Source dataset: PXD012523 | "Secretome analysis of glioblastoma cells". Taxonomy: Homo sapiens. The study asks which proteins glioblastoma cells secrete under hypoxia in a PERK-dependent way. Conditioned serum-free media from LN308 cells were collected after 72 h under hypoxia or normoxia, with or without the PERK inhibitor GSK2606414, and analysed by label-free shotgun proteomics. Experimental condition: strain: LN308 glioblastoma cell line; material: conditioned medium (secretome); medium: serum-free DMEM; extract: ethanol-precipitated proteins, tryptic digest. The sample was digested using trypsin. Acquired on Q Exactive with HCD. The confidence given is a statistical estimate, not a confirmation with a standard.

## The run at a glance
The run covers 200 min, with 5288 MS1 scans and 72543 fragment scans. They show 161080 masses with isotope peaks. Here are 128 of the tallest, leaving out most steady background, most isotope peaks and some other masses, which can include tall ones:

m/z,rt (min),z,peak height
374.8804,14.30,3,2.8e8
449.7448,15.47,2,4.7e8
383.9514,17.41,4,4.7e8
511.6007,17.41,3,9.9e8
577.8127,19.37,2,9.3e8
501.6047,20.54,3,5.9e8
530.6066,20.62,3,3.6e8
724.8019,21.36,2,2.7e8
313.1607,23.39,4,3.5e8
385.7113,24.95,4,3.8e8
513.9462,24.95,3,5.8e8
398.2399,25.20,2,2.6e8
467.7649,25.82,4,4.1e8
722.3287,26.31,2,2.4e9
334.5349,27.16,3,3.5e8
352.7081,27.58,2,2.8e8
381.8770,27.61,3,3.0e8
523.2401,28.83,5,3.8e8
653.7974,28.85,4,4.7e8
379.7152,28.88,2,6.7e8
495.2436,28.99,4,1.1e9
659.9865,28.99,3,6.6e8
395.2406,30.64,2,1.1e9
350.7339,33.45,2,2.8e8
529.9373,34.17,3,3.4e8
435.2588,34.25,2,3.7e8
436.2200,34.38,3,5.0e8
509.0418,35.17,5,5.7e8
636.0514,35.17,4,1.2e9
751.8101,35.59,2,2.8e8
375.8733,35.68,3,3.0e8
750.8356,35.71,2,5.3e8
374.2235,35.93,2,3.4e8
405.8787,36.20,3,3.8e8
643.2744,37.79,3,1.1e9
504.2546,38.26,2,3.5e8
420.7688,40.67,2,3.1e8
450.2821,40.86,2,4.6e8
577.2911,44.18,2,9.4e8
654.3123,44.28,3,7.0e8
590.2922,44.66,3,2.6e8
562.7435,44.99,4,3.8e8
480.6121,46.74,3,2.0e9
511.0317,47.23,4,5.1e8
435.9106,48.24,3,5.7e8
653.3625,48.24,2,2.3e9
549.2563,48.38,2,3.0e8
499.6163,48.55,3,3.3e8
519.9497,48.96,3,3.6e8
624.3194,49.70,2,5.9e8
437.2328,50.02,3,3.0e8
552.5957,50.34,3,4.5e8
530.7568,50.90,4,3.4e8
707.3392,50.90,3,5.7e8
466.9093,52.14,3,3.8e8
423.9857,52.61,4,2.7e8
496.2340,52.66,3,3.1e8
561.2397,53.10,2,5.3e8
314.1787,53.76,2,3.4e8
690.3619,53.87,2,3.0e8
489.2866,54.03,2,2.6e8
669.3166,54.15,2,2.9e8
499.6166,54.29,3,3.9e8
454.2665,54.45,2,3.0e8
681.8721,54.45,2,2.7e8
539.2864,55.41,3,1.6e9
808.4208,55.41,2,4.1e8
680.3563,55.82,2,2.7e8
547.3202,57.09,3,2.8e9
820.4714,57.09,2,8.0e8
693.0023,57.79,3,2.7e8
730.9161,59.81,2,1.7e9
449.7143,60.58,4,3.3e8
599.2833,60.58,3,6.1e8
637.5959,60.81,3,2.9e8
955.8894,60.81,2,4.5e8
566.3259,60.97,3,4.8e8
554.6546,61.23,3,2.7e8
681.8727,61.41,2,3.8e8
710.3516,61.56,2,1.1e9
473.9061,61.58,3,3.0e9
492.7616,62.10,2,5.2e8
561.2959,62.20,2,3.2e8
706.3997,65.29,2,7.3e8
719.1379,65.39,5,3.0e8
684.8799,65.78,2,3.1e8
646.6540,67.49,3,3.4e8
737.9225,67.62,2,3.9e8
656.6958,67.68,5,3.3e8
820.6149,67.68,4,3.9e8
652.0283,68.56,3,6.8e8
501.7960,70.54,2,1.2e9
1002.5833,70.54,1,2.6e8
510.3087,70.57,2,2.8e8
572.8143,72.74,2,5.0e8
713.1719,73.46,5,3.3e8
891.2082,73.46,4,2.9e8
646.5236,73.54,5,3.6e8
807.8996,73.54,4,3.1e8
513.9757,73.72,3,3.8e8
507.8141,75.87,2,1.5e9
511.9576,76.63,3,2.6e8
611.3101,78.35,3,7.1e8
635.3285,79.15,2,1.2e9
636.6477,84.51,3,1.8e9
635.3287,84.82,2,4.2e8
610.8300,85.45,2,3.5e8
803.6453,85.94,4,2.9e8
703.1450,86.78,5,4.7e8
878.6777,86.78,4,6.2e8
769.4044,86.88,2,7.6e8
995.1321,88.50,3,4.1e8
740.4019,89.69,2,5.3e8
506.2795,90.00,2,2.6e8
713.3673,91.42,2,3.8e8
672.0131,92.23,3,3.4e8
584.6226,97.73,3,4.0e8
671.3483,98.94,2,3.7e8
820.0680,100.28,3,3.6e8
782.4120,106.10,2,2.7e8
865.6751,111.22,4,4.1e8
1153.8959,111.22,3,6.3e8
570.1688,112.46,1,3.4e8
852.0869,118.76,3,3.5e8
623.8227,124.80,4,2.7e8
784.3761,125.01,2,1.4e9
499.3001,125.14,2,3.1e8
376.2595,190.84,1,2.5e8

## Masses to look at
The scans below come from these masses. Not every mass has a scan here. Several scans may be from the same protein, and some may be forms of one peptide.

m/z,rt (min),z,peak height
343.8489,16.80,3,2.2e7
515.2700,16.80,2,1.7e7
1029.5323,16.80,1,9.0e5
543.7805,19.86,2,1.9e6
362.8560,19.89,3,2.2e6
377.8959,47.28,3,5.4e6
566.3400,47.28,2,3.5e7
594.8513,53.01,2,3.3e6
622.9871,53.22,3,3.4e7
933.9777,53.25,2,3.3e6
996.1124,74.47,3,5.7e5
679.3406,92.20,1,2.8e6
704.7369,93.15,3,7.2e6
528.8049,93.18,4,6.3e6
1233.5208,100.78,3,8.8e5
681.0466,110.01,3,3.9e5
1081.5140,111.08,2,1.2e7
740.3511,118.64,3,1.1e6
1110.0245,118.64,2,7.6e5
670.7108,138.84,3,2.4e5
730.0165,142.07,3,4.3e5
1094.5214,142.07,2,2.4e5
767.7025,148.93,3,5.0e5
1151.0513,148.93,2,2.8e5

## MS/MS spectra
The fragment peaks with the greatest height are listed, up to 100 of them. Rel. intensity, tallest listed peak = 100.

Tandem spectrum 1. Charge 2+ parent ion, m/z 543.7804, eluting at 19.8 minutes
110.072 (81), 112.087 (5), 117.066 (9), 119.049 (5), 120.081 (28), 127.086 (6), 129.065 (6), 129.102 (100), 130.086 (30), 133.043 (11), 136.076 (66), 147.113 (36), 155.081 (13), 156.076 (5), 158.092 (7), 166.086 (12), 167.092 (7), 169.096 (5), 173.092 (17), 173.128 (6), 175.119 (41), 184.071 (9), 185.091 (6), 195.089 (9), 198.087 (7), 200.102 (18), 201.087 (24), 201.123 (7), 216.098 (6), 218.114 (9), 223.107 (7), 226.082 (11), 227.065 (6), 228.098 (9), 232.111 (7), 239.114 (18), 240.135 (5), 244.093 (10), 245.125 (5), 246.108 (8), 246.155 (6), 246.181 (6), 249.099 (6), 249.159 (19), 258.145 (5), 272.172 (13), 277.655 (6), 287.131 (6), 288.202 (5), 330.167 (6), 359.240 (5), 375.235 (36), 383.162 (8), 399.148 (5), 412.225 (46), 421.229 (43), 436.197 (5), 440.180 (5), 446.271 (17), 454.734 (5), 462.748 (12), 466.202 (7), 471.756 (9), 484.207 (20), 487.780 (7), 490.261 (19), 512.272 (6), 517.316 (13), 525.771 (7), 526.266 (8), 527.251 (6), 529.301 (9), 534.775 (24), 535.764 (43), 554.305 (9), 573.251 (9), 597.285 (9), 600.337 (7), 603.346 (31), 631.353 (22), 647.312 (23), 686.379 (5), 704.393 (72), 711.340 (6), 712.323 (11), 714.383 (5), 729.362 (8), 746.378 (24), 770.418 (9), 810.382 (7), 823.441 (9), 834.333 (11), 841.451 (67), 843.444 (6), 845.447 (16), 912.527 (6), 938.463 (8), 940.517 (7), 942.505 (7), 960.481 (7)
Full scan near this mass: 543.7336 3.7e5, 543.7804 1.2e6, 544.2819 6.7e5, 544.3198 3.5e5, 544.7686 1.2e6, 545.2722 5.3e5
Top candidate: [+57.0215]-STHTLDLSR (90%)
From: Galectin-3-binding protein (LGALS3BP, Q08380)
Assignments:
ion	m/z
immonium H	110.072
immonium R-NH3	112.087
a1	117.066
y1-NH3	158.092
y1	175.119
a2	218.114
b2-H2O	228.098
y2-NH3	245.125
b2	246.108
internal TLD	330.167
y3	375.235
y7-H2O^2	412.225
y7^2	421.229
y8-H2O^2	462.748
b4-H2O	466.202
y8^2	471.756
y4	490.261
precursor-H2O^2	534.775
y5	603.346
y6-H2O	686.379
y6	704.393
b6	712.323
y7-H2O	823.441
y7	841.451
y8	942.505

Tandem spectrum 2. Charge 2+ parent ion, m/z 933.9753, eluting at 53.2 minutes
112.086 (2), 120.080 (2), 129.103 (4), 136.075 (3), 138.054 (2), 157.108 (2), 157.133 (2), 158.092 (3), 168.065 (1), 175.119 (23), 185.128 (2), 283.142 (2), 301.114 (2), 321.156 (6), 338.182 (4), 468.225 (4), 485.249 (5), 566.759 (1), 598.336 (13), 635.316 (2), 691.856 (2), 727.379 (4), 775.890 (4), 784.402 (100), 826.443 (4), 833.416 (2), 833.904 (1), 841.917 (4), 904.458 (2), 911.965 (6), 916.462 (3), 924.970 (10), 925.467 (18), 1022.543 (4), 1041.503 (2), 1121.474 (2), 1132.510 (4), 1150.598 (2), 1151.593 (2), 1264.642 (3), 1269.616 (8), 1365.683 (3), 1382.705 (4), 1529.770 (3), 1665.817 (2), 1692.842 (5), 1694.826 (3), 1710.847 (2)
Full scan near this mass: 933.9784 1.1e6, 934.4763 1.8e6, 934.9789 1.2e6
Top candidate: LADGGATNQGRVEIFYR (99%)
From: Galectin-3-binding protein (LGALS3BP, Q08380)
Assignments:
ion	m/z
immonium R-NH3	112.086
immonium F	120.080
immonium Y	136.075
y1-H2O	157.108
a2	157.133
y1-NH3	158.092
y1	175.119
b2	185.128
internal ADGG	301.114
y2-NH3	321.156
y2	338.182
y3-NH3	468.225
y3	485.249
y4	598.336
b13^2	635.316
b14^2	691.856
y5	727.379
y14-NH3^2	775.890
y14^2	784.402
y6	826.443
y15^2	841.917
precursor-H2O^2	924.970
precursor-NH3^2	925.467
y8-NH3	1022.543
b11	1041.503
y9-NH3	1150.598
y9-NH3 M+1	1151.593
y10-NH3	1264.642
b13	1269.616
b14-NH3	1365.683
b14	1382.705
b15	1529.770
y15-NH3	1665.817
b16	1692.842

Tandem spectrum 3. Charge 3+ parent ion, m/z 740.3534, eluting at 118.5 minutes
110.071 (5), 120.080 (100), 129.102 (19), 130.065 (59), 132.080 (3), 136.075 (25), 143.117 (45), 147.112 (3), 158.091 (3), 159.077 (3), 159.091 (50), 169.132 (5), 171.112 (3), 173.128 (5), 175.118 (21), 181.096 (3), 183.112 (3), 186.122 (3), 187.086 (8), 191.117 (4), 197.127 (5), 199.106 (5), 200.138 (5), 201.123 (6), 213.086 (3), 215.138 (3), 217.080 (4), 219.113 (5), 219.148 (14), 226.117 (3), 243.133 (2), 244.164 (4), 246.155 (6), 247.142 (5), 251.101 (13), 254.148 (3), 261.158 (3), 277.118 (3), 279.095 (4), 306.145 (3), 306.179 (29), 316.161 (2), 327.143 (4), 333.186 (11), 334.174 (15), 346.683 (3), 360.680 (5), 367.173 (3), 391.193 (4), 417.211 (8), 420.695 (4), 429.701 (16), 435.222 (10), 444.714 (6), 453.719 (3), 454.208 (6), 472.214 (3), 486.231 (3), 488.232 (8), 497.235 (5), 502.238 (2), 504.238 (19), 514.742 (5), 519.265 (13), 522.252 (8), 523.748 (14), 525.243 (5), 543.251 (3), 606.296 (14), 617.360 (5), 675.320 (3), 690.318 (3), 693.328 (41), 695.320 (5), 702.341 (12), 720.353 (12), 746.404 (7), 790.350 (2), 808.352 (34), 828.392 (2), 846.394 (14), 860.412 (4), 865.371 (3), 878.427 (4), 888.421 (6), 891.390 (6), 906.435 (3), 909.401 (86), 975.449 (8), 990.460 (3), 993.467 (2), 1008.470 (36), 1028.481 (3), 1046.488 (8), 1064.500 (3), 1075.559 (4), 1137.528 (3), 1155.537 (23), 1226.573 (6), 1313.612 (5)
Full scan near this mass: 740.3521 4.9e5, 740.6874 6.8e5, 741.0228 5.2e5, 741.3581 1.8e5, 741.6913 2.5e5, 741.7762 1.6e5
Top candidate: [+57.0215]-IYTSPTWSAFVTDSSWSAR (75%)
From: Galectin-3-binding protein (LGALS3BP, Q08380), if the peptide is right
Assignments:
ion	m/z
immonium F	120.080
immonium Y	136.075
a1	143.117
y1-NH3	158.091
internal SA	159.077
immonium W	159.091
b1	171.112
internal VT-CO	173.128
y1	175.118
internal PT-H2O	181.096
internal VT-H2O	183.112
internal AF-CO	191.117
internal PT	199.106
internal VT	201.123
internal TD	217.080
internal AF	219.113
internal FV-CO	219.148
y2	246.155
internal FV	247.142
internal SAF	306.145
a2	306.179
b2-H2O	316.161
y3	333.186
b2	334.174
b3-H2O	417.211
b3	435.222
internal SPTW	472.214
y4-NH3	502.238
b4-H2O	504.238
y4	519.265
b4	522.252
internal PTWSA	543.251
y5	606.296
y6-H2O	675.320
internal PTWSAF	690.318
y6	693.328
b6-H2O	702.341
b6	720.353
y7-H2O	790.350
y7	808.352
b7-H2O	888.421
y8-H2O	891.390
b7	906.435
y8	909.401
b8-H2O	975.449
y9-H2O	990.460
b8	993.467
y9	1008.470
b9-H2O	1046.488
b9	1064.500
y10-H2O	1137.528
y10	1155.537
y11	1226.573
y12	1313.612

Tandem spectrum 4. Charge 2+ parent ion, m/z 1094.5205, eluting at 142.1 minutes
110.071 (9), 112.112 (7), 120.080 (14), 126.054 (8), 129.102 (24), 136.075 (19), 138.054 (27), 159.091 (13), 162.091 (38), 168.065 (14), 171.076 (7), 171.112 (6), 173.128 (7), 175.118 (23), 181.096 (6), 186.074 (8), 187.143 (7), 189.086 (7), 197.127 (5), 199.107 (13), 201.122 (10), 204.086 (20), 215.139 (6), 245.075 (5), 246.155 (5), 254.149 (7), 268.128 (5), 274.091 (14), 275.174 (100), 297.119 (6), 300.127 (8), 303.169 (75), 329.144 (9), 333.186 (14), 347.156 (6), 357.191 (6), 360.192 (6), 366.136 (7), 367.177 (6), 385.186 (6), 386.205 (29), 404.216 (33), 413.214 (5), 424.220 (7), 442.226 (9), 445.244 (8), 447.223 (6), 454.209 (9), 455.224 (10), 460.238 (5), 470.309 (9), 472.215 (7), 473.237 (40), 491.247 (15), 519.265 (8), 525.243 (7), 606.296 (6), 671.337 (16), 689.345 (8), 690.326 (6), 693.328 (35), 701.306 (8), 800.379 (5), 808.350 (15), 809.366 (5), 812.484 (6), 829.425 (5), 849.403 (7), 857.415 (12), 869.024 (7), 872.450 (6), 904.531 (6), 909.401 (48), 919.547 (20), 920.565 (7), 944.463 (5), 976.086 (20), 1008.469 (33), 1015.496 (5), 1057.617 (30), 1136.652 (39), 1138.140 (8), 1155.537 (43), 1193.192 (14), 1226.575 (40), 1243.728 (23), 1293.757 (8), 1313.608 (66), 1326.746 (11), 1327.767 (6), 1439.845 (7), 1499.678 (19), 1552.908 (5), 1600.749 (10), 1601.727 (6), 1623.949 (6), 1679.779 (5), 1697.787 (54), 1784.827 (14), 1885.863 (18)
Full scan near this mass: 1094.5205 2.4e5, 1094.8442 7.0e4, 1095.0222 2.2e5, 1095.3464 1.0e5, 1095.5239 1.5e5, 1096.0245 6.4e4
Top candidate: [+26.0157]-IYTSPTWSAFVTDSSWSAR (80%)
From: Galectin-3-binding protein (LGALS3BP, Q08380), if the peptide is right
Assignments:
ion	m/z
a1	112.112
immonium F	120.080
immonium Y	136.075
immonium W	159.091
internal TS-H2O	171.076
internal PT-CO	171.112
internal VT-CO	173.128
y1	175.118
internal PT-H2O	181.096
internal TS	189.086
internal PT	199.107
internal VT	201.122
y2	246.155
a2	275.174
b2	303.169
y3	333.186
internal PTW-H2O	367.177
internal PTW	385.186
b3-H2O	386.205
b3	404.216
internal SPTW	472.215
b4-H2O	473.237
b4	491.247
y4	519.265
y5	606.296
b6-H2O	671.337
b6	689.345
y6	693.328
y7	808.350
y15^2	849.403
b7-H2O	857.415
y8	909.401
y9	1008.469
y10	1155.537
y11	1226.575
y12	1313.608
y13	1499.678
y15-H2O	1679.779
y15	1697.787
y16	1784.827
y17	1885.863

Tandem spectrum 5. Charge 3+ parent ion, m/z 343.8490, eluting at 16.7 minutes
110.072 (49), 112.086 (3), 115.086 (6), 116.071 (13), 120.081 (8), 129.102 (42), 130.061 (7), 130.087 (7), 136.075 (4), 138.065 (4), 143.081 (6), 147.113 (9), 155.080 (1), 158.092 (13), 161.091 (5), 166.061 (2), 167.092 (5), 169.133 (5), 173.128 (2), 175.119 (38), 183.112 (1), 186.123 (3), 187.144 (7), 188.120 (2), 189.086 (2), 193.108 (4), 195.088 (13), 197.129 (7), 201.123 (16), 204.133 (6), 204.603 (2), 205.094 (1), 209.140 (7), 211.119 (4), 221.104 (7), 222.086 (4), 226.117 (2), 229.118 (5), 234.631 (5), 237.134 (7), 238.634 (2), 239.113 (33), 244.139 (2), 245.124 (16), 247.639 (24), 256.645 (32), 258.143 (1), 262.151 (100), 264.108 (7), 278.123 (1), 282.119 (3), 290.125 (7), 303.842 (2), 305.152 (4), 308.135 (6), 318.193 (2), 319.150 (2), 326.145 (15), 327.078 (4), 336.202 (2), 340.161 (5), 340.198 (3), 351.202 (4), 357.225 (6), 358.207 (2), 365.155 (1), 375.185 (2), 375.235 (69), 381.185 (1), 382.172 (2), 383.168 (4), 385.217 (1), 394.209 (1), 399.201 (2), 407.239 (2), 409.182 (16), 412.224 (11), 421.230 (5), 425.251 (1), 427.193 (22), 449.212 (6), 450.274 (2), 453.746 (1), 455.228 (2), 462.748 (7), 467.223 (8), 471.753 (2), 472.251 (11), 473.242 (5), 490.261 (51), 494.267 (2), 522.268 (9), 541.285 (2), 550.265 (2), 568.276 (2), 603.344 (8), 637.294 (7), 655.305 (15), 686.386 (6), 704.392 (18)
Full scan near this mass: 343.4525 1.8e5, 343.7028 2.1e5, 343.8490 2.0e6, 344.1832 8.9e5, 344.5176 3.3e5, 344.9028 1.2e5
Relative to scan 1, this peptide measures about 57.02 Da lighter. Shared peaks include that scan's y1, y3, y4, y5, y6, y7^2 and y8^2. Shifted by that mass: scan 1's b2 to 189.086, b6 to 655.305.
Top candidate: STHTLDLSR (99%)
From: Galectin-3-binding protein (LGALS3BP, Q08380)
Assignments:
ion	m/z
immonium H	110.072
immonium R-NH3	112.086
y1-NH3	158.092
a2	161.091
internal LS-CO	173.128
y1	175.119
internal LS-H2O	183.112
y3^2	188.120
b2	189.086
internal LS	201.123
b4-H2O^2	205.094
internal TH-CO	211.119
internal TH-H2O	221.104
internal LD	229.118
internal TH	239.113
y2-H2O	244.139
y2-NH3	245.124
y2	262.151
b3-H2O	308.135
b6-H2O^2	319.150
b3	326.145
internal THT	340.161
y3-H2O	357.225
y3-NH3	358.207
y3	375.235
a4	399.201
b4-H2O	409.182
y7-H2O^2	412.224
y7^2	421.230
b4	427.193
y8-H2O^2	462.748
internal HTLD	467.223
y8^2	471.753
y4-H2O	472.251
y4	490.261
b5-H2O	522.268
y5	603.344
b6-H2O	637.294
b6	655.305
y6-H2O	686.386
y6	704.392

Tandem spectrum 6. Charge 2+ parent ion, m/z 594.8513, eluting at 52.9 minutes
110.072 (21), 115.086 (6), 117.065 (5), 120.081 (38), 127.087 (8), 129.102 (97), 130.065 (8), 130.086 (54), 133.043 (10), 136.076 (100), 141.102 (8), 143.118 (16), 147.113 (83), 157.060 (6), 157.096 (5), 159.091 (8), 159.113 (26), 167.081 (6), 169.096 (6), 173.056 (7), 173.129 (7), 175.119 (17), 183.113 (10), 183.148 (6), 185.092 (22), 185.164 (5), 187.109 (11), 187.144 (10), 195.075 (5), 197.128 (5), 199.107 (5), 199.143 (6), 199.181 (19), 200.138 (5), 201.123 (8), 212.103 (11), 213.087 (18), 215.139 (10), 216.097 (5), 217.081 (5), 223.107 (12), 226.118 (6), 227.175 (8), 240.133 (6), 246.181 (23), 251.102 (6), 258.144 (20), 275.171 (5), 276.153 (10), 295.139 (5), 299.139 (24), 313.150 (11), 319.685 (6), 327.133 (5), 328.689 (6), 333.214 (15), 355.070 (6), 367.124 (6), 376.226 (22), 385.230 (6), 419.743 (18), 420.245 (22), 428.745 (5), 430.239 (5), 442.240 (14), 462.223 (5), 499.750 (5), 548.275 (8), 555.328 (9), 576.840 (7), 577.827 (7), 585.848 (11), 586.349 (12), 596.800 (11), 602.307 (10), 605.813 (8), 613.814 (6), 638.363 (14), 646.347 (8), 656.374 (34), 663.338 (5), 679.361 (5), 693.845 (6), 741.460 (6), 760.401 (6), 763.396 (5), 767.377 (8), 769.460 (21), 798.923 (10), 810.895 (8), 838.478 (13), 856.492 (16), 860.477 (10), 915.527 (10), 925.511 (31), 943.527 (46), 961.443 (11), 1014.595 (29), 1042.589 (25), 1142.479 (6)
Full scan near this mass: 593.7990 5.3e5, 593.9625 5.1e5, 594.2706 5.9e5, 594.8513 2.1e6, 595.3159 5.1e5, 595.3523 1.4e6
Top candidate: [+57.0215]-RIDITLSSVK (35%) or RID[+57.0215]ITLSSVK (15%)
The site of the modification is ambiguous.
From: Galectin-3-binding protein (LGALS3BP, Q08380), if the peptide is right
Assignments, assuming the first:
ion	m/z
y1-H2O	129.102
y1-NH3	130.086
y1	147.113
y2	246.181
b5-H2O^2	319.685
b5^2	328.689
y3	333.214
b6-H2O^2	376.226
b6^2	385.230
b7-H2O^2	419.743
y4	420.245
b7^2	428.745
b3	442.240
b4	555.328
precursor-H2O^2	585.848
precursor-NH3^2	586.349
b5-H2O	638.363
b5	656.374
a6	741.460
b6	769.460
b7-H2O	838.478
b7	856.492
a8	915.527
b8-H2O	925.511
b8	943.527
a9	1014.595
b9	1042.589

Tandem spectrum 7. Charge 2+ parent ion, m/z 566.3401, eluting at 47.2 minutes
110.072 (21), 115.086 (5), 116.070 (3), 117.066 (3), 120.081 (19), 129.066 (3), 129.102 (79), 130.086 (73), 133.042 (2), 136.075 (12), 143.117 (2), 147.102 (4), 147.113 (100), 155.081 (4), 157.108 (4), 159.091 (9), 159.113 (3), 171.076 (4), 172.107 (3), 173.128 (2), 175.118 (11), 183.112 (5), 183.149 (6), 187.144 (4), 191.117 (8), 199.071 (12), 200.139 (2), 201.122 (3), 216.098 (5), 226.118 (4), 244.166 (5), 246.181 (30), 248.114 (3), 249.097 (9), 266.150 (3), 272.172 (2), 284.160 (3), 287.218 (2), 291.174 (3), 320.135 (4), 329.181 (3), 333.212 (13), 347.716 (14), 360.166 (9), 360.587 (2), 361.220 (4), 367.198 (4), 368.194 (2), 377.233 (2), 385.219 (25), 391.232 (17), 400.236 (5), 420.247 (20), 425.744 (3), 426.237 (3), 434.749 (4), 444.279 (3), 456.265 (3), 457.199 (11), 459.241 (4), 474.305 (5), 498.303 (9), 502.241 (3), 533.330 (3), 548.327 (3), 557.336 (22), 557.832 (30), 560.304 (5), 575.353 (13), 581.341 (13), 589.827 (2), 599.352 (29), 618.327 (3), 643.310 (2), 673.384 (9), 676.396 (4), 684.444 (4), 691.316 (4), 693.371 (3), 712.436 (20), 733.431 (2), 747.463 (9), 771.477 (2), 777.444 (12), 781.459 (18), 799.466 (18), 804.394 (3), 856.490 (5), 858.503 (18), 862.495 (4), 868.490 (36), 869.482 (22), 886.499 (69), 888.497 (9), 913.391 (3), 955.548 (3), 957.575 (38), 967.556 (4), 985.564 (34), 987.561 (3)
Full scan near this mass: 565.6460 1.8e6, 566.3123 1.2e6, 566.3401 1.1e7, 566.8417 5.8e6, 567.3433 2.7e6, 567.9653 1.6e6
Top candidate: RIDITLSSVK (99%)
From: Galectin-3-binding protein (LGALS3BP, Q08380)
Assignments:
ion	m/z
y1-H2O	129.102
y1-NH3	130.086
y1	147.113
internal LS-CO	173.128
internal LS-H2O	183.112
internal LS	201.122
y2	246.181
b5-H2O^2	291.174
y3	333.212
b6-H2O^2	347.716
b3-NH3	368.194
b3	385.219
b7-H2O^2	391.232
b7^2	400.236
y4	420.247
b8-H2O^2	434.749
b4	498.303
y5	533.330
precursor-H2O^2	557.336
precursor-NH3^2	557.832
b5-H2O	581.341
b5	599.352
a6	684.444
b6	712.436
y7	747.463
a7	771.477
b7-H2O	781.459
b7	799.466
a8	858.503
y8	862.495
b8-H2O	868.490
b8-NH3	869.482
b8	886.499
a9	957.575
b9-H2O	967.556
b9	985.564
Apparently also in the isolation window: QHALSVGPQTTTLSVR (3+, m/z 565.64): y1 175.118, y3 361.220, y4 474.305, y5 575.353, y6 676.396, b7 693.371, y7 777.444

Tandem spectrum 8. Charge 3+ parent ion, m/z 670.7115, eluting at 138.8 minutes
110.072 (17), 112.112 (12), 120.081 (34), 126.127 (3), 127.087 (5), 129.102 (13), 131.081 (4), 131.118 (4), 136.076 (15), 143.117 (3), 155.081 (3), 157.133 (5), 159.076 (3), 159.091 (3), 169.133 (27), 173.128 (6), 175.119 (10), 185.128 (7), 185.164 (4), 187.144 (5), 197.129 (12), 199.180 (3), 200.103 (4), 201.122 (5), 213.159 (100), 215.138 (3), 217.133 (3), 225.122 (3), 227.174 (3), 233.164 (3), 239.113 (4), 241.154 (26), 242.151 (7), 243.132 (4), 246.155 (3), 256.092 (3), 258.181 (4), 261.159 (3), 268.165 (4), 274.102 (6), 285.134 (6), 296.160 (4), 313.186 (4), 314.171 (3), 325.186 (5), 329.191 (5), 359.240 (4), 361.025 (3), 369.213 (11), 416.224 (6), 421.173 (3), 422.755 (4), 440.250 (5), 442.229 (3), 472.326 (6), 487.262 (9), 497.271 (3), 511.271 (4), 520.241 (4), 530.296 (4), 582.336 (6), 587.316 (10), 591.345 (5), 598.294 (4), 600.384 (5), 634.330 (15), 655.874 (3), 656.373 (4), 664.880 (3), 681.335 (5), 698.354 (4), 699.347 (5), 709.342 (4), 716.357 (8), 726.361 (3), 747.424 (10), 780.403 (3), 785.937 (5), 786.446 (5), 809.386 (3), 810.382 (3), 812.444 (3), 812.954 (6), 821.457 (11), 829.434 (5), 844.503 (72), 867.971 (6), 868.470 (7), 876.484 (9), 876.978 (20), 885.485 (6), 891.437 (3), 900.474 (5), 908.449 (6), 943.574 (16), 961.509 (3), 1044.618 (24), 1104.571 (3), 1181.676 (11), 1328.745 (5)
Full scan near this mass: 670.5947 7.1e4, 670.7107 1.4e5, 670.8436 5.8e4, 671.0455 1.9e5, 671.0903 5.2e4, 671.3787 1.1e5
Top candidate: [+26.0157]-TLQALEFHTVPFQLLAR (85%)
From: Galectin-3-binding protein (LGALS3BP, Q08380)
Assignments:
ion	m/z
immonium H	110.072
immonium F	120.081
internal AL-CO	157.133
internal VP-CO	169.133
internal TV-CO	173.128
y1	175.119
internal AL	185.128
internal VP	197.129
internal LL-CO	199.180
internal QA	200.103
internal TV	201.122
a2	213.159
internal LE-CO	215.138
internal LE-H2O	225.122
internal LL	227.174
internal HT	239.113
b2	241.154
internal LQ	242.151
internal LE	243.132
y2	246.155
internal FH	285.134
internal ALE-H2O	296.160
internal LQA	313.186
internal ALE	314.171
y3	359.240
b3	369.213
y7^2	422.755
b4	440.250
internal QALE	442.229
y4	472.326
y10-H2O^2	582.336
y10^2	591.345
y5	600.384
y11-H2O^2	655.874
y11-H2O^2 M+1	656.373
y11^2	664.880
y13^2	785.937
y14^2	821.457
y7	844.503
y15-H2O^2	876.484
y15-NH3^2	876.978
y15^2	885.485
y8	943.574
y9	1044.618
y10	1181.676
y11	1328.745

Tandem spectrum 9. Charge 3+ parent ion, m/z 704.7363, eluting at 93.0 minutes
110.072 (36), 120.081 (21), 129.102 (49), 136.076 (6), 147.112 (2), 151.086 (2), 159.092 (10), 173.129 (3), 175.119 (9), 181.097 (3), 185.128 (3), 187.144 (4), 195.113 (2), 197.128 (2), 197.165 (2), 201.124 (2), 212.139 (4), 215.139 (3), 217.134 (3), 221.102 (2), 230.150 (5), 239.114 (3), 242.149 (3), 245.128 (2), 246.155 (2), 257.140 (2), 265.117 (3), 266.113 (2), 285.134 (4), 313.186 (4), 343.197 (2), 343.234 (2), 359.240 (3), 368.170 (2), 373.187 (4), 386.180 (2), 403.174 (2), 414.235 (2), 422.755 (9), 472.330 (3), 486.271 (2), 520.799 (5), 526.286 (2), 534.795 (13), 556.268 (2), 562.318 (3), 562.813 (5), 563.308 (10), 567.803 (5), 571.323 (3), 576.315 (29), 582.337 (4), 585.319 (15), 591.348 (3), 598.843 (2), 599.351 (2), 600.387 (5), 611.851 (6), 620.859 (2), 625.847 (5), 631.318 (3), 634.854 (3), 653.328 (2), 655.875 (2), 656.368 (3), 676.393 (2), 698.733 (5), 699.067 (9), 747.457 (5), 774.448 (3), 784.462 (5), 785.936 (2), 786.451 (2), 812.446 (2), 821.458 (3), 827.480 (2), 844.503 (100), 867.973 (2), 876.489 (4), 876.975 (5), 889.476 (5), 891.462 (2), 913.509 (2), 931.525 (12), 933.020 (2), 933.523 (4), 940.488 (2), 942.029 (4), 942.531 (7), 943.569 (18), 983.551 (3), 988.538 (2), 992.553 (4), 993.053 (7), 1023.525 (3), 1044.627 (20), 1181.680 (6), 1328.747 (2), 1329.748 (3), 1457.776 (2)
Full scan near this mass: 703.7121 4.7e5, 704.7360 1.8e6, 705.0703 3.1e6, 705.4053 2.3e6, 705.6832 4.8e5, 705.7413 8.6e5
Compared with scan 8, the neutral mass is about 102.07 Da heavier. Shared peaks include scan 8's y7^2, y8, y9, y10, y10^2, y11, y13^2 and y14^2. Moved by the same mass: scan 8's b2 to 343.234 (b3 here).
Top candidate: KTLQALEFHTVPFQLLAR (99%)
From: Galectin-3-binding protein (LGALS3BP, Q08380)
Assignments:
ion	m/z
immonium H	110.072
immonium F	120.081
internal TV-CO	173.129
y1	175.119
internal AL	185.128
internal TL-CO	187.144
internal VP	197.128
internal TV	201.124
b2-H2O	212.139
internal TL	215.139
internal PF-CO	217.134
internal HT-H2O	221.102
b2	230.150
internal HT	239.114
internal LQ	242.149
internal PF	245.128
y2	246.155
internal FH-CO	257.140
internal FH	285.134
internal LQA	313.186
internal TLQ	343.197
b3	343.234
y3	359.240
internal FHT-H2O	368.170
internal PFQ	373.187
internal FHT	386.180
internal TLQA	414.235
y7^2	422.755
y4	472.330
internal PFQL	486.271
b9-NH3^2	526.286
b9^2	534.795
b10-H2O^2	576.315
y10-H2O^2	582.337
b10^2	585.319
y10^2	591.348
internal PFQLL	599.351
y5	600.387
b11-H2O^2	625.847
b11^2	634.854
y11-H2O^2	655.875
y11-NH3^2	656.368
precursor-H2O^3	698.733
precursor-NH3^3	699.067
y6	747.457
b7	784.462
y13^2	785.936
y14-H2O^2	812.446
y14^2	821.458
y7-NH3	827.480
y7	844.503
y15-H2O^2	876.489
y15-NH3^2	876.975
b8-H2O	913.509
b8	931.525
y16-H2O^2	933.020
y16-NH3^2	933.523
y16^2	942.029
y16^2 M+1	942.531
y8	943.569
y17-H2O^2	983.551
y17^2	992.553
y17^2 M+1	993.053
y9	1044.627
y10	1181.680
y11	1328.747
y11 M+1	1329.748
y12	1457.776

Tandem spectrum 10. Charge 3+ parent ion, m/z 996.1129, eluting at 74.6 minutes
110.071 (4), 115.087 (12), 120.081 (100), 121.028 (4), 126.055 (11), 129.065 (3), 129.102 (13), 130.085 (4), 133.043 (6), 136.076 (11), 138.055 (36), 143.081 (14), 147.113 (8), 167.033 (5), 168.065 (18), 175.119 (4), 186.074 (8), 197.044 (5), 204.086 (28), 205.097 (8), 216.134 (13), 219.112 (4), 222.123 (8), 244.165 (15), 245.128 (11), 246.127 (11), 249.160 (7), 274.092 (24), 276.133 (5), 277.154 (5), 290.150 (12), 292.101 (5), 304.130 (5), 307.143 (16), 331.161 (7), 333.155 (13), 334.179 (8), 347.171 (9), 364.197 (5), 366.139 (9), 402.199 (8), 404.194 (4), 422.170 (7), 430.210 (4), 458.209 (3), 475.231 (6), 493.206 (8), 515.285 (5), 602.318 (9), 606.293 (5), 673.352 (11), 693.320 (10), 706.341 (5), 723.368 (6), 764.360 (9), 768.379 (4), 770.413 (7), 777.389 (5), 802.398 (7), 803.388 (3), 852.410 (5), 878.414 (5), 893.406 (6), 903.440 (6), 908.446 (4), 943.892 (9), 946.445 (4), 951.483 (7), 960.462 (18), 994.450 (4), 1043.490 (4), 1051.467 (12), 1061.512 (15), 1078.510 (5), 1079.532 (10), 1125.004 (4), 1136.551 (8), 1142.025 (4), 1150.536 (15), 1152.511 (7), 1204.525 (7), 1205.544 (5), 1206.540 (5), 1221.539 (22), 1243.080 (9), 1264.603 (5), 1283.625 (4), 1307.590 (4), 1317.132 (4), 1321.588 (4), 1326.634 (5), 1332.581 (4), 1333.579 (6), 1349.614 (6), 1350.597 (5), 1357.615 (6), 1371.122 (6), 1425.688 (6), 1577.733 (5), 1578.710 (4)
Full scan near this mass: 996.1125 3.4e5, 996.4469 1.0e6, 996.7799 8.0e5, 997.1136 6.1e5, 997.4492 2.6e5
Top candidate: no peptide assigned

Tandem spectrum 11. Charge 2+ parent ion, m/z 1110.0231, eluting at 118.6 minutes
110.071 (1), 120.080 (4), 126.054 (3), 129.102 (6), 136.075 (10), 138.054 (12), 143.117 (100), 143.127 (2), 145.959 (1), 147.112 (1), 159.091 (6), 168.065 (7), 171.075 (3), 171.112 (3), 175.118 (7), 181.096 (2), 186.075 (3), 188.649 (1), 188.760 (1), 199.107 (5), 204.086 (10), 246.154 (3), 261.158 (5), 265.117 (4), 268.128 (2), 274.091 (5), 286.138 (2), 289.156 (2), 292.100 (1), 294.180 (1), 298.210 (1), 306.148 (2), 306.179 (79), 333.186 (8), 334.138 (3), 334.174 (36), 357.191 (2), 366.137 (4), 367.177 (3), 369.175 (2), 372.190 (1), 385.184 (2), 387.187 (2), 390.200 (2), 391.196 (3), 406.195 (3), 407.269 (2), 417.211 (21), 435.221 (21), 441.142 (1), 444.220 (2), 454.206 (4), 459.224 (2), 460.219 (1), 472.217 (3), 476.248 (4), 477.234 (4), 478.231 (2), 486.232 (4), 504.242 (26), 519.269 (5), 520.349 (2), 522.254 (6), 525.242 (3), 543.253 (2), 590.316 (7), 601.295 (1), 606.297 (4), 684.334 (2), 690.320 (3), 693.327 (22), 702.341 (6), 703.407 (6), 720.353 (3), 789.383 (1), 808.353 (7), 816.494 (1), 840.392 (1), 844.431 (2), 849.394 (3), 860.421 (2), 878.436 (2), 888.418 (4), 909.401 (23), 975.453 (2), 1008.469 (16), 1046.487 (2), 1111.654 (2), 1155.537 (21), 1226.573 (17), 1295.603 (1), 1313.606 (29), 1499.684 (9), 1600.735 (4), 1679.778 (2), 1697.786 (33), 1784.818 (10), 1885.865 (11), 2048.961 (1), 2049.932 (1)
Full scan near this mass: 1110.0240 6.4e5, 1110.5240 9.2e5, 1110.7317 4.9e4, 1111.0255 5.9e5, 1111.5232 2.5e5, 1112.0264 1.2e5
Top candidate: [+57.0215]-IYTSPTWSAFVTDSSWSAR (85%)
From: Galectin-3-binding protein (LGALS3BP, Q08380)
Assignments:
ion	m/z
immonium F	120.080
immonium Y	136.075
a1	143.117
immonium W	159.091
b1	171.112
y1	175.118
internal PT-H2O	181.096
internal PT	199.107
y2	246.154
internal YT	265.117
internal TSP-H2O	268.128
internal TSP	286.138
a2	306.179
y3	333.186
b2	334.174
internal PTW-H2O	367.177
internal PTW	385.184
internal TSPT	387.187
b3-H2O	417.211
b3	435.221
internal SPTW	472.217
b4-H2O	504.242
y4	519.269
b4	522.254
internal PTWSA	543.253
b5-H2O	601.295
y5	606.297
internal PTWSAF	690.320
y6	693.327
b6-H2O	702.341
b6	720.353
y7	808.353
y15-H2O^2	840.392
y15^2	849.394
b7-H2O	888.418
y8	909.401
b8-H2O	975.453
y9	1008.469
b9-H2O	1046.487
y10	1155.537
y11	1226.573
y12-H2O	1295.603
y12	1313.606
y13	1499.684
y14	1600.735
y15-H2O	1679.778
y15	1697.786
y16	1784.818
y17	1885.865

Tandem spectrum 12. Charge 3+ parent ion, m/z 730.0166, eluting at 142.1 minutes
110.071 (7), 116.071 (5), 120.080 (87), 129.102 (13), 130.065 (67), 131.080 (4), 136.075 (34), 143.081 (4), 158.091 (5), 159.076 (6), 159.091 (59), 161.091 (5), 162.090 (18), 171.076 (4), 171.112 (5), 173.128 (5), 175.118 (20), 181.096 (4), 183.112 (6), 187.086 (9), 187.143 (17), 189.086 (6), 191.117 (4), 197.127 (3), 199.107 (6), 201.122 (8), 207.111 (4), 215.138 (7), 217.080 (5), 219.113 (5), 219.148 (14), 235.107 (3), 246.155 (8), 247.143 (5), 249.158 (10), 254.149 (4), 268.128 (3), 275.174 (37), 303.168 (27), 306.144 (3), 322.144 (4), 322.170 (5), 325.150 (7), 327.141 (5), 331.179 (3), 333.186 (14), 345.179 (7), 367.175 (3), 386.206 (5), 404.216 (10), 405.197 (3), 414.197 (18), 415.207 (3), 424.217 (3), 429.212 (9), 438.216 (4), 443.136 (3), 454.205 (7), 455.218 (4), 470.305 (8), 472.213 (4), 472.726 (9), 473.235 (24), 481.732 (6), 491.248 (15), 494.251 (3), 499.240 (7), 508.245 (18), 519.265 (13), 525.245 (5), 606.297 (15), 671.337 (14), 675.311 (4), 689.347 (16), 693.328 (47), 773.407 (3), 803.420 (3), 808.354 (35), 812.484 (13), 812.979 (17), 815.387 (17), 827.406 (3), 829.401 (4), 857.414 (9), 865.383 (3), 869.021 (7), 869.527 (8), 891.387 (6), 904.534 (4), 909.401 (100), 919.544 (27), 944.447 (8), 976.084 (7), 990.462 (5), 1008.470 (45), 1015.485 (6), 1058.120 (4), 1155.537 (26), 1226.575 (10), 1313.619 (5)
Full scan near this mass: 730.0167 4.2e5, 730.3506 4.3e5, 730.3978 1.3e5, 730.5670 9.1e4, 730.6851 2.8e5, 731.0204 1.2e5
Against scan 11, this peptide measures about 31.00 Da lighter. The peaks in common include that scan's y4, y5, y6, y7, y8, y9, y10 and y11. Moved by the same mass: that scan's b2 to 303.168, b3 to 404.216, b4 to 491.248, b6 to 689.347.
Top candidate: [+26.0157]-IYTSPTWSAFVTDSSWSAR (80%)
From: Galectin-3-binding protein (LGALS3BP, Q08380), if the peptide is right
Assignments:
ion	m/z
immonium F	120.080
internal SA-CO	131.080
immonium Y	136.075
y1-NH3	158.091
internal SA	159.076
immonium W	159.091
internal TS-CO	161.091
internal TS-H2O	171.076
internal PT-CO	171.112
internal VT-CO	173.128
y1	175.118
internal PT-H2O	181.096
internal VT-H2O	183.112
internal TS	189.086
internal AF-CO	191.117
internal PT	199.107
internal VT	201.122
internal TD	217.080
internal AF	219.113
internal FV-CO	219.148
y2	246.155
internal FV	247.143
a2	275.174
b2	303.168
internal SAF	306.144
y3	333.186
b3-H2O	386.206
b3	404.216
internal SPTW	472.213
b4-H2O	473.235
b4	491.248
y4	519.265
y5	606.297
b6-H2O	671.337
y6-H2O	675.311
b6	689.347
y6	693.328
y7	808.354
b7-H2O	857.414
y8-H2O	891.387
y8	909.401
b8-H2O	944.447
y9-H2O	990.462
y9	1008.470
b9-H2O	1015.485
y10	1155.537
y11	1226.575

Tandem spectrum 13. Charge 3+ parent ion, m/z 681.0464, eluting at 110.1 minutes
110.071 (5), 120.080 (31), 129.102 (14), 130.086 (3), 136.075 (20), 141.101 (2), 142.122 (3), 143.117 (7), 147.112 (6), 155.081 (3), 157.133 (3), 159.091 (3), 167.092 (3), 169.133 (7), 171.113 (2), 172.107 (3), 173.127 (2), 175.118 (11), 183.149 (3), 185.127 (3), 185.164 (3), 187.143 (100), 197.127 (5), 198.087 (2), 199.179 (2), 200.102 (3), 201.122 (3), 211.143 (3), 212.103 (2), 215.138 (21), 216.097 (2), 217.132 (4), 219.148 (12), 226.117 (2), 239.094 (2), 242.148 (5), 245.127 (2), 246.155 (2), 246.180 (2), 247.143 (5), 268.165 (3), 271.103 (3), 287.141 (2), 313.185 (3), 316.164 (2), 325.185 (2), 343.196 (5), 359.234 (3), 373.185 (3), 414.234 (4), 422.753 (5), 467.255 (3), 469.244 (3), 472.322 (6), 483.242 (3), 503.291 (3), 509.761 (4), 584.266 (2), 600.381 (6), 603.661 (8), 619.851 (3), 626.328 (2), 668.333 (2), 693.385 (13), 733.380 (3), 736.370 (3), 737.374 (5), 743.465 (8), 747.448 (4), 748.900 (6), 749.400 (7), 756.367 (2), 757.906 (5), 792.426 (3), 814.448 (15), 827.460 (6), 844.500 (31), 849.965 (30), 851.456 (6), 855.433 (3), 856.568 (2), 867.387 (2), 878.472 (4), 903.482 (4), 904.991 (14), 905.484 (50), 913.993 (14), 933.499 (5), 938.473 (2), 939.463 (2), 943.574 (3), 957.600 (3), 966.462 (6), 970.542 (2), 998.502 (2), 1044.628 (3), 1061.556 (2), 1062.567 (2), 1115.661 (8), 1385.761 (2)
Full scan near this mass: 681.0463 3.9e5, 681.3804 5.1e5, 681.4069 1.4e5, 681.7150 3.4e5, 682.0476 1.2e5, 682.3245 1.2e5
Compared with scan 8, this peptide measures about 31.00 Da heavier. Recurring here: scan 8's y1, y2, y4, y5, y7, y7^2 and y8.
Top candidate: TLQALEFH[+57.0215]TVPFQLLAR (75%)
From: Galectin-3-binding protein (LGALS3BP, Q08380), if the peptide is right
Assignments:
ion	m/z
immonium H	110.071
immonium F	120.080
internal AL-CO	157.133
internal QA-CO	172.107
internal TV-CO	173.127
y1	175.118
internal AL	185.127
a2	187.143
b2-H2O	197.127
internal QA	200.102
internal TV	201.122
b2	215.138
internal PF-CO	217.132
internal LQ	242.148
internal PF	245.127
y2	246.155
internal LQA	313.185
b3-H2O	325.185
b3	343.196
internal PFQ	373.185
b4	414.234
y7^2	422.753
y4	472.322
y5	600.381
y10^2	619.851
y11^2	693.385
y6	747.448
y12-H2O^2	748.900
y12-NH3^2	749.400
y12^2	757.906
y13^2	814.448
y7	844.500
y14^2	849.965
y15-H2O^2	904.991
y15-NH3^2	905.484
y15^2	913.993
y8	943.574
y16^2	970.542
y11	1385.761

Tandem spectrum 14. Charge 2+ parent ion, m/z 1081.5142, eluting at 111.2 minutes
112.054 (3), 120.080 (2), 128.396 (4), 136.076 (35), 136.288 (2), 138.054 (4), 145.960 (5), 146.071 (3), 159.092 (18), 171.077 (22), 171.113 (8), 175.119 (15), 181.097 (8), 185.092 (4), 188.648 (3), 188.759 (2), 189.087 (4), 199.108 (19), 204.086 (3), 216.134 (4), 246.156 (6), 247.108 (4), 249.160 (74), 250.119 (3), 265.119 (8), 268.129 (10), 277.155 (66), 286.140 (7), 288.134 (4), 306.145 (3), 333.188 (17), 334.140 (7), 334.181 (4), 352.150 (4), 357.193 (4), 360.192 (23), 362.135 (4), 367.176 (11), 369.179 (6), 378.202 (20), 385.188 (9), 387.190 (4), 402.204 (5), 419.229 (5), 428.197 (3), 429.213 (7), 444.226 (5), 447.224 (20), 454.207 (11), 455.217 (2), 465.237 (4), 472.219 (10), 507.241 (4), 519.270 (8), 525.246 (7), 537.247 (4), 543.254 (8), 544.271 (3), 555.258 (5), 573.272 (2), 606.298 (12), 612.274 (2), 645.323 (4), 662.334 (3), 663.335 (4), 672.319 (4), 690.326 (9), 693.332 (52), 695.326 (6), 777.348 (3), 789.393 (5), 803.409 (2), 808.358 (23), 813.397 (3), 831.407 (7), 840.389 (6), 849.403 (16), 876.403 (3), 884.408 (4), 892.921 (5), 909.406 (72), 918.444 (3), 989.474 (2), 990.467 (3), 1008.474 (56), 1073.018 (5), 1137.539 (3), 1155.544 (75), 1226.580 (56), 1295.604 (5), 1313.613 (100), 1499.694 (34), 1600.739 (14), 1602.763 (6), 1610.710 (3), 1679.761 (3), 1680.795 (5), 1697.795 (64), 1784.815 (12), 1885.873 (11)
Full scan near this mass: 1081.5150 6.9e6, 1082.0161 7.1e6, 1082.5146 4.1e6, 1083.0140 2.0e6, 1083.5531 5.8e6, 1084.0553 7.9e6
Relative to scan 11, this peptide measures about 57.02 Da lighter. Recurring here: scan 11's y10, y11, y12, y13, y14, y15, y16 and y17. Shifted by that mass: that scan's b2 to 277.155, b3 to 378.202, b4 to 465.237, b6 to 663.335.
Top candidate: IYTSPTWSAFVTDSSWSAR (99%)
From: Galectin-3-binding protein (LGALS3BP, Q08380)
Assignments:
ion	m/z
immonium F	120.080
immonium Y	136.076
immonium W	159.092
internal TS-H2O	171.077
internal PT-CO	171.113
y1	175.119
internal PT-H2O	181.097
internal SP	185.092
internal TS	189.087
internal PT	199.108
y2	246.156
internal YT-H2O	247.108
a2	249.160
internal YT	265.119
internal TSP-H2O	268.129
b2	277.155
internal TSP	286.140
internal TW	288.134
internal SAF	306.145
y3	333.188
internal YTS-H2O	334.140
internal YTS	352.150
b3-H2O	360.192
internal PTW-H2O	367.176
b3	378.202
internal PTW	385.188
internal TSPT	387.190
internal AFVT	419.229
b4-H2O	447.224
b4	465.237
internal SPTW	472.219
y4	519.270
internal PTWSA	543.254
y5	606.298
b6-H2O	645.323
b6	663.335
internal PTWSAF	690.326
y6	693.332
y7	808.358
b7-H2O	831.407
y15-H2O^2	840.389
y16-NH3^2	884.408
y16^2	892.921
y8	909.406
b8-H2O	918.444
b9-H2O	989.474
y9-H2O	990.467
y9	1008.474
y10-H2O	1137.539
y10	1155.544
y11	1226.580
y12-H2O	1295.604
y12	1313.613
y13	1499.694
y14	1600.739
y15	1697.795
y16	1784.815
y17	1885.873

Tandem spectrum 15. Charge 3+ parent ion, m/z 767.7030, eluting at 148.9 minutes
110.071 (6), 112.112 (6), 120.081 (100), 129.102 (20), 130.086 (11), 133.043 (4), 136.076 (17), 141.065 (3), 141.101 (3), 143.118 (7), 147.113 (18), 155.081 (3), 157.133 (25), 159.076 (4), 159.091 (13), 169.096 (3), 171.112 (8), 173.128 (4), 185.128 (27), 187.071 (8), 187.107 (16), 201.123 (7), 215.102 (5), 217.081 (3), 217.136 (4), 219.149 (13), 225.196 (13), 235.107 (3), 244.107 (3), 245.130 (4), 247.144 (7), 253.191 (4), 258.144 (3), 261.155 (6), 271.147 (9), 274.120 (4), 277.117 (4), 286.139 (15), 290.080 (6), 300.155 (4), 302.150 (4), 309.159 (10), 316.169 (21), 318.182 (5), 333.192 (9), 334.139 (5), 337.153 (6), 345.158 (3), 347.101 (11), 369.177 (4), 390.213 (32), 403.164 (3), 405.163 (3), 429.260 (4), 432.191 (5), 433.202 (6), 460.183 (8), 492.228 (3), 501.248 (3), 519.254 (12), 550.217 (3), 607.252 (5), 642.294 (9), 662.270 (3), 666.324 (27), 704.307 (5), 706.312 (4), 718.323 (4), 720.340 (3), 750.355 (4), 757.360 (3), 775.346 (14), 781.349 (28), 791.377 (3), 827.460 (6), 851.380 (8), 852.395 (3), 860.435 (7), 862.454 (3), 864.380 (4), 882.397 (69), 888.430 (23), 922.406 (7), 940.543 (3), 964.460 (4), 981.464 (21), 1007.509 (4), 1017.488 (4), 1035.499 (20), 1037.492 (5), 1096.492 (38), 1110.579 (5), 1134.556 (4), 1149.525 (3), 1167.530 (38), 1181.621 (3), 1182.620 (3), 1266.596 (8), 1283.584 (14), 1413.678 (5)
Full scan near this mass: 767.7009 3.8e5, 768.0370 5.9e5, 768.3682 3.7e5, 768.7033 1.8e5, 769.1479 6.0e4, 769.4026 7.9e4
Top candidate: ALMLC[+57.0215]EGLFVADVTDFEGWK (99%)
From: Galectin-3-binding protein (LGALS3BP, Q08380)
Assignments:
ion	m/z
immonium F	120.081
y1-H2O	129.102
y1-NH3	130.086
immonium C(cam)	133.043
internal GL-CO	143.118
y1	147.113
a2	157.133
internal EG-CO	159.076
immonium W	159.091
internal GL	171.112
internal VT-CO	173.128
b2	185.128
internal EG	187.071
internal DV-CO	187.107
internal VT	201.123
internal DV	215.102
internal TD	217.081
internal LM-CO	217.136
internal FV-CO	219.149
internal GW	244.107
internal LM	245.130
internal FV	247.144
internal LC[+57.0215]	274.120
internal FE	277.117
internal VAD	286.139
internal C[+57.0215]E	290.080
internal EGL	300.155
b3	316.169
internal GLF	318.182
y2	333.192
internal FEG	334.139
internal C[+57.0215]EG	347.101
y3	390.213
internal LC[+57.0215]E	403.164
internal MLC[+57.0215]	405.163
internal LC[+57.0215]EG	460.183
y4-H2O	501.248
y4	519.254
y5	666.324
b6	718.323
b7	775.346
y6	781.349
a8	860.435
y7-H2O	864.380
y7	882.397
b8	888.430
y8	981.464
a9	1007.509
b9-H2O	1017.488
b9	1035.499
y9	1096.492
b10	1134.556
y10-H2O	1149.525
y10	1167.530
y11	1266.596
y12	1413.678

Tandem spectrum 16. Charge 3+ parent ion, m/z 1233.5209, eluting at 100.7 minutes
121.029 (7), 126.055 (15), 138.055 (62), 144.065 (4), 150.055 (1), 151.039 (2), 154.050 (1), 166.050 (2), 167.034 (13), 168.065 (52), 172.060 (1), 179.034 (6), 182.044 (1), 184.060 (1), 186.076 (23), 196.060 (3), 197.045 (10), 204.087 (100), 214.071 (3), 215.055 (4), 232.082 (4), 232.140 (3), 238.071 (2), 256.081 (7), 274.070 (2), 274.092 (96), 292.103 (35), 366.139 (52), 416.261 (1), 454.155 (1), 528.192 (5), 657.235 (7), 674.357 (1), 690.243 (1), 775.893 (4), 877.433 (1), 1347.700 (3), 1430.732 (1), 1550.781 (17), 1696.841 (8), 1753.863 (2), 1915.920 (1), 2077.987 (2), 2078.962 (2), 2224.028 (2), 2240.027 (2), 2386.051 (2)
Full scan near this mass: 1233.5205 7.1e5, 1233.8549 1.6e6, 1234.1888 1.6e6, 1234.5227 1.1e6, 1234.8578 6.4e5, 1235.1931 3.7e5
Top candidate: no confident match

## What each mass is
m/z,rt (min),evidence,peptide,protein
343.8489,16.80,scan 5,STHTLDLSR,LGALS3BP
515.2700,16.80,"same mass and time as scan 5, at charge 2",STHTLDLSR,LGALS3BP
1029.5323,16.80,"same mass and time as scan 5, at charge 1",STHTLDLSR,LGALS3BP
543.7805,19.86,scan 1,[+57.0215]-STHTLDLSR,LGALS3BP
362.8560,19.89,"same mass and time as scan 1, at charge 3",[+57.0215]-STHTLDLSR,LGALS3BP
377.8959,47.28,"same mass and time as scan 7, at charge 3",RIDITLSSVK,LGALS3BP
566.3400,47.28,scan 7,RIDITLSSVK,LGALS3BP
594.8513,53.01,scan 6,[+57.0215]-RIDITLSSVK (only a guess),"LGALS3BP, if the peptide is right"
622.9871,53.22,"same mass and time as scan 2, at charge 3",LADGGATNQGRVEIFYR,LGALS3BP
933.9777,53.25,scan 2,LADGGATNQGRVEIFYR,LGALS3BP
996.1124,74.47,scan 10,unlabelled,-
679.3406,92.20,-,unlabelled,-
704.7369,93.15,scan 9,KTLQALEFHTVPFQLLAR,LGALS3BP
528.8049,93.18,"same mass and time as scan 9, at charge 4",KTLQALEFHTVPFQLLAR,LGALS3BP
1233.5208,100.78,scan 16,unlabelled,-
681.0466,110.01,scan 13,TLQALEFH[+57.0215]TVPFQLLAR (uncertain),"LGALS3BP, if the peptide is right"
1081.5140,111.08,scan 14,IYTSPTWSAFVTDSSWSAR,LGALS3BP
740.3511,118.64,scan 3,[+57.0215]-IYTSPTWSAFVTDSSWSAR (uncertain),"LGALS3BP, if the peptide is right"
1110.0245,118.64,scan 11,[+57.0215]-IYTSPTWSAFVTDSSWSAR,LGALS3BP
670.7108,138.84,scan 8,[+26.0157]-TLQALEFHTVPFQLLAR,LGALS3BP
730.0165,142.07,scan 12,[+26.0157]-IYTSPTWSAFVTDSSWSAR (uncertain),"LGALS3BP, if the peptide is right"
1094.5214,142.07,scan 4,[+26.0157]-IYTSPTWSAFVTDSSWSAR (uncertain),"LGALS3BP, if the peptide is right"
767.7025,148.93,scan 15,ALMLC[+57.0215]EGLFVADVTDFEGWK,LGALS3BP
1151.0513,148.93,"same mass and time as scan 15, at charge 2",ALMLC[+57.0215]EGLFVADVTDFEGWK,LGALS3BP

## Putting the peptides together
- Scans 1, 2, 5, 7, 8, 9, 11, 14 and 15: 7 peptides of Galectin-3-binding protein (LGALS3BP, Q08380). These scans cover residues 26-42, 129-137, 216-225, 376-393, 408-426 and 522-541 of its 585 residues. Scans 3, 4, 6, 12 and 13 may belong here too.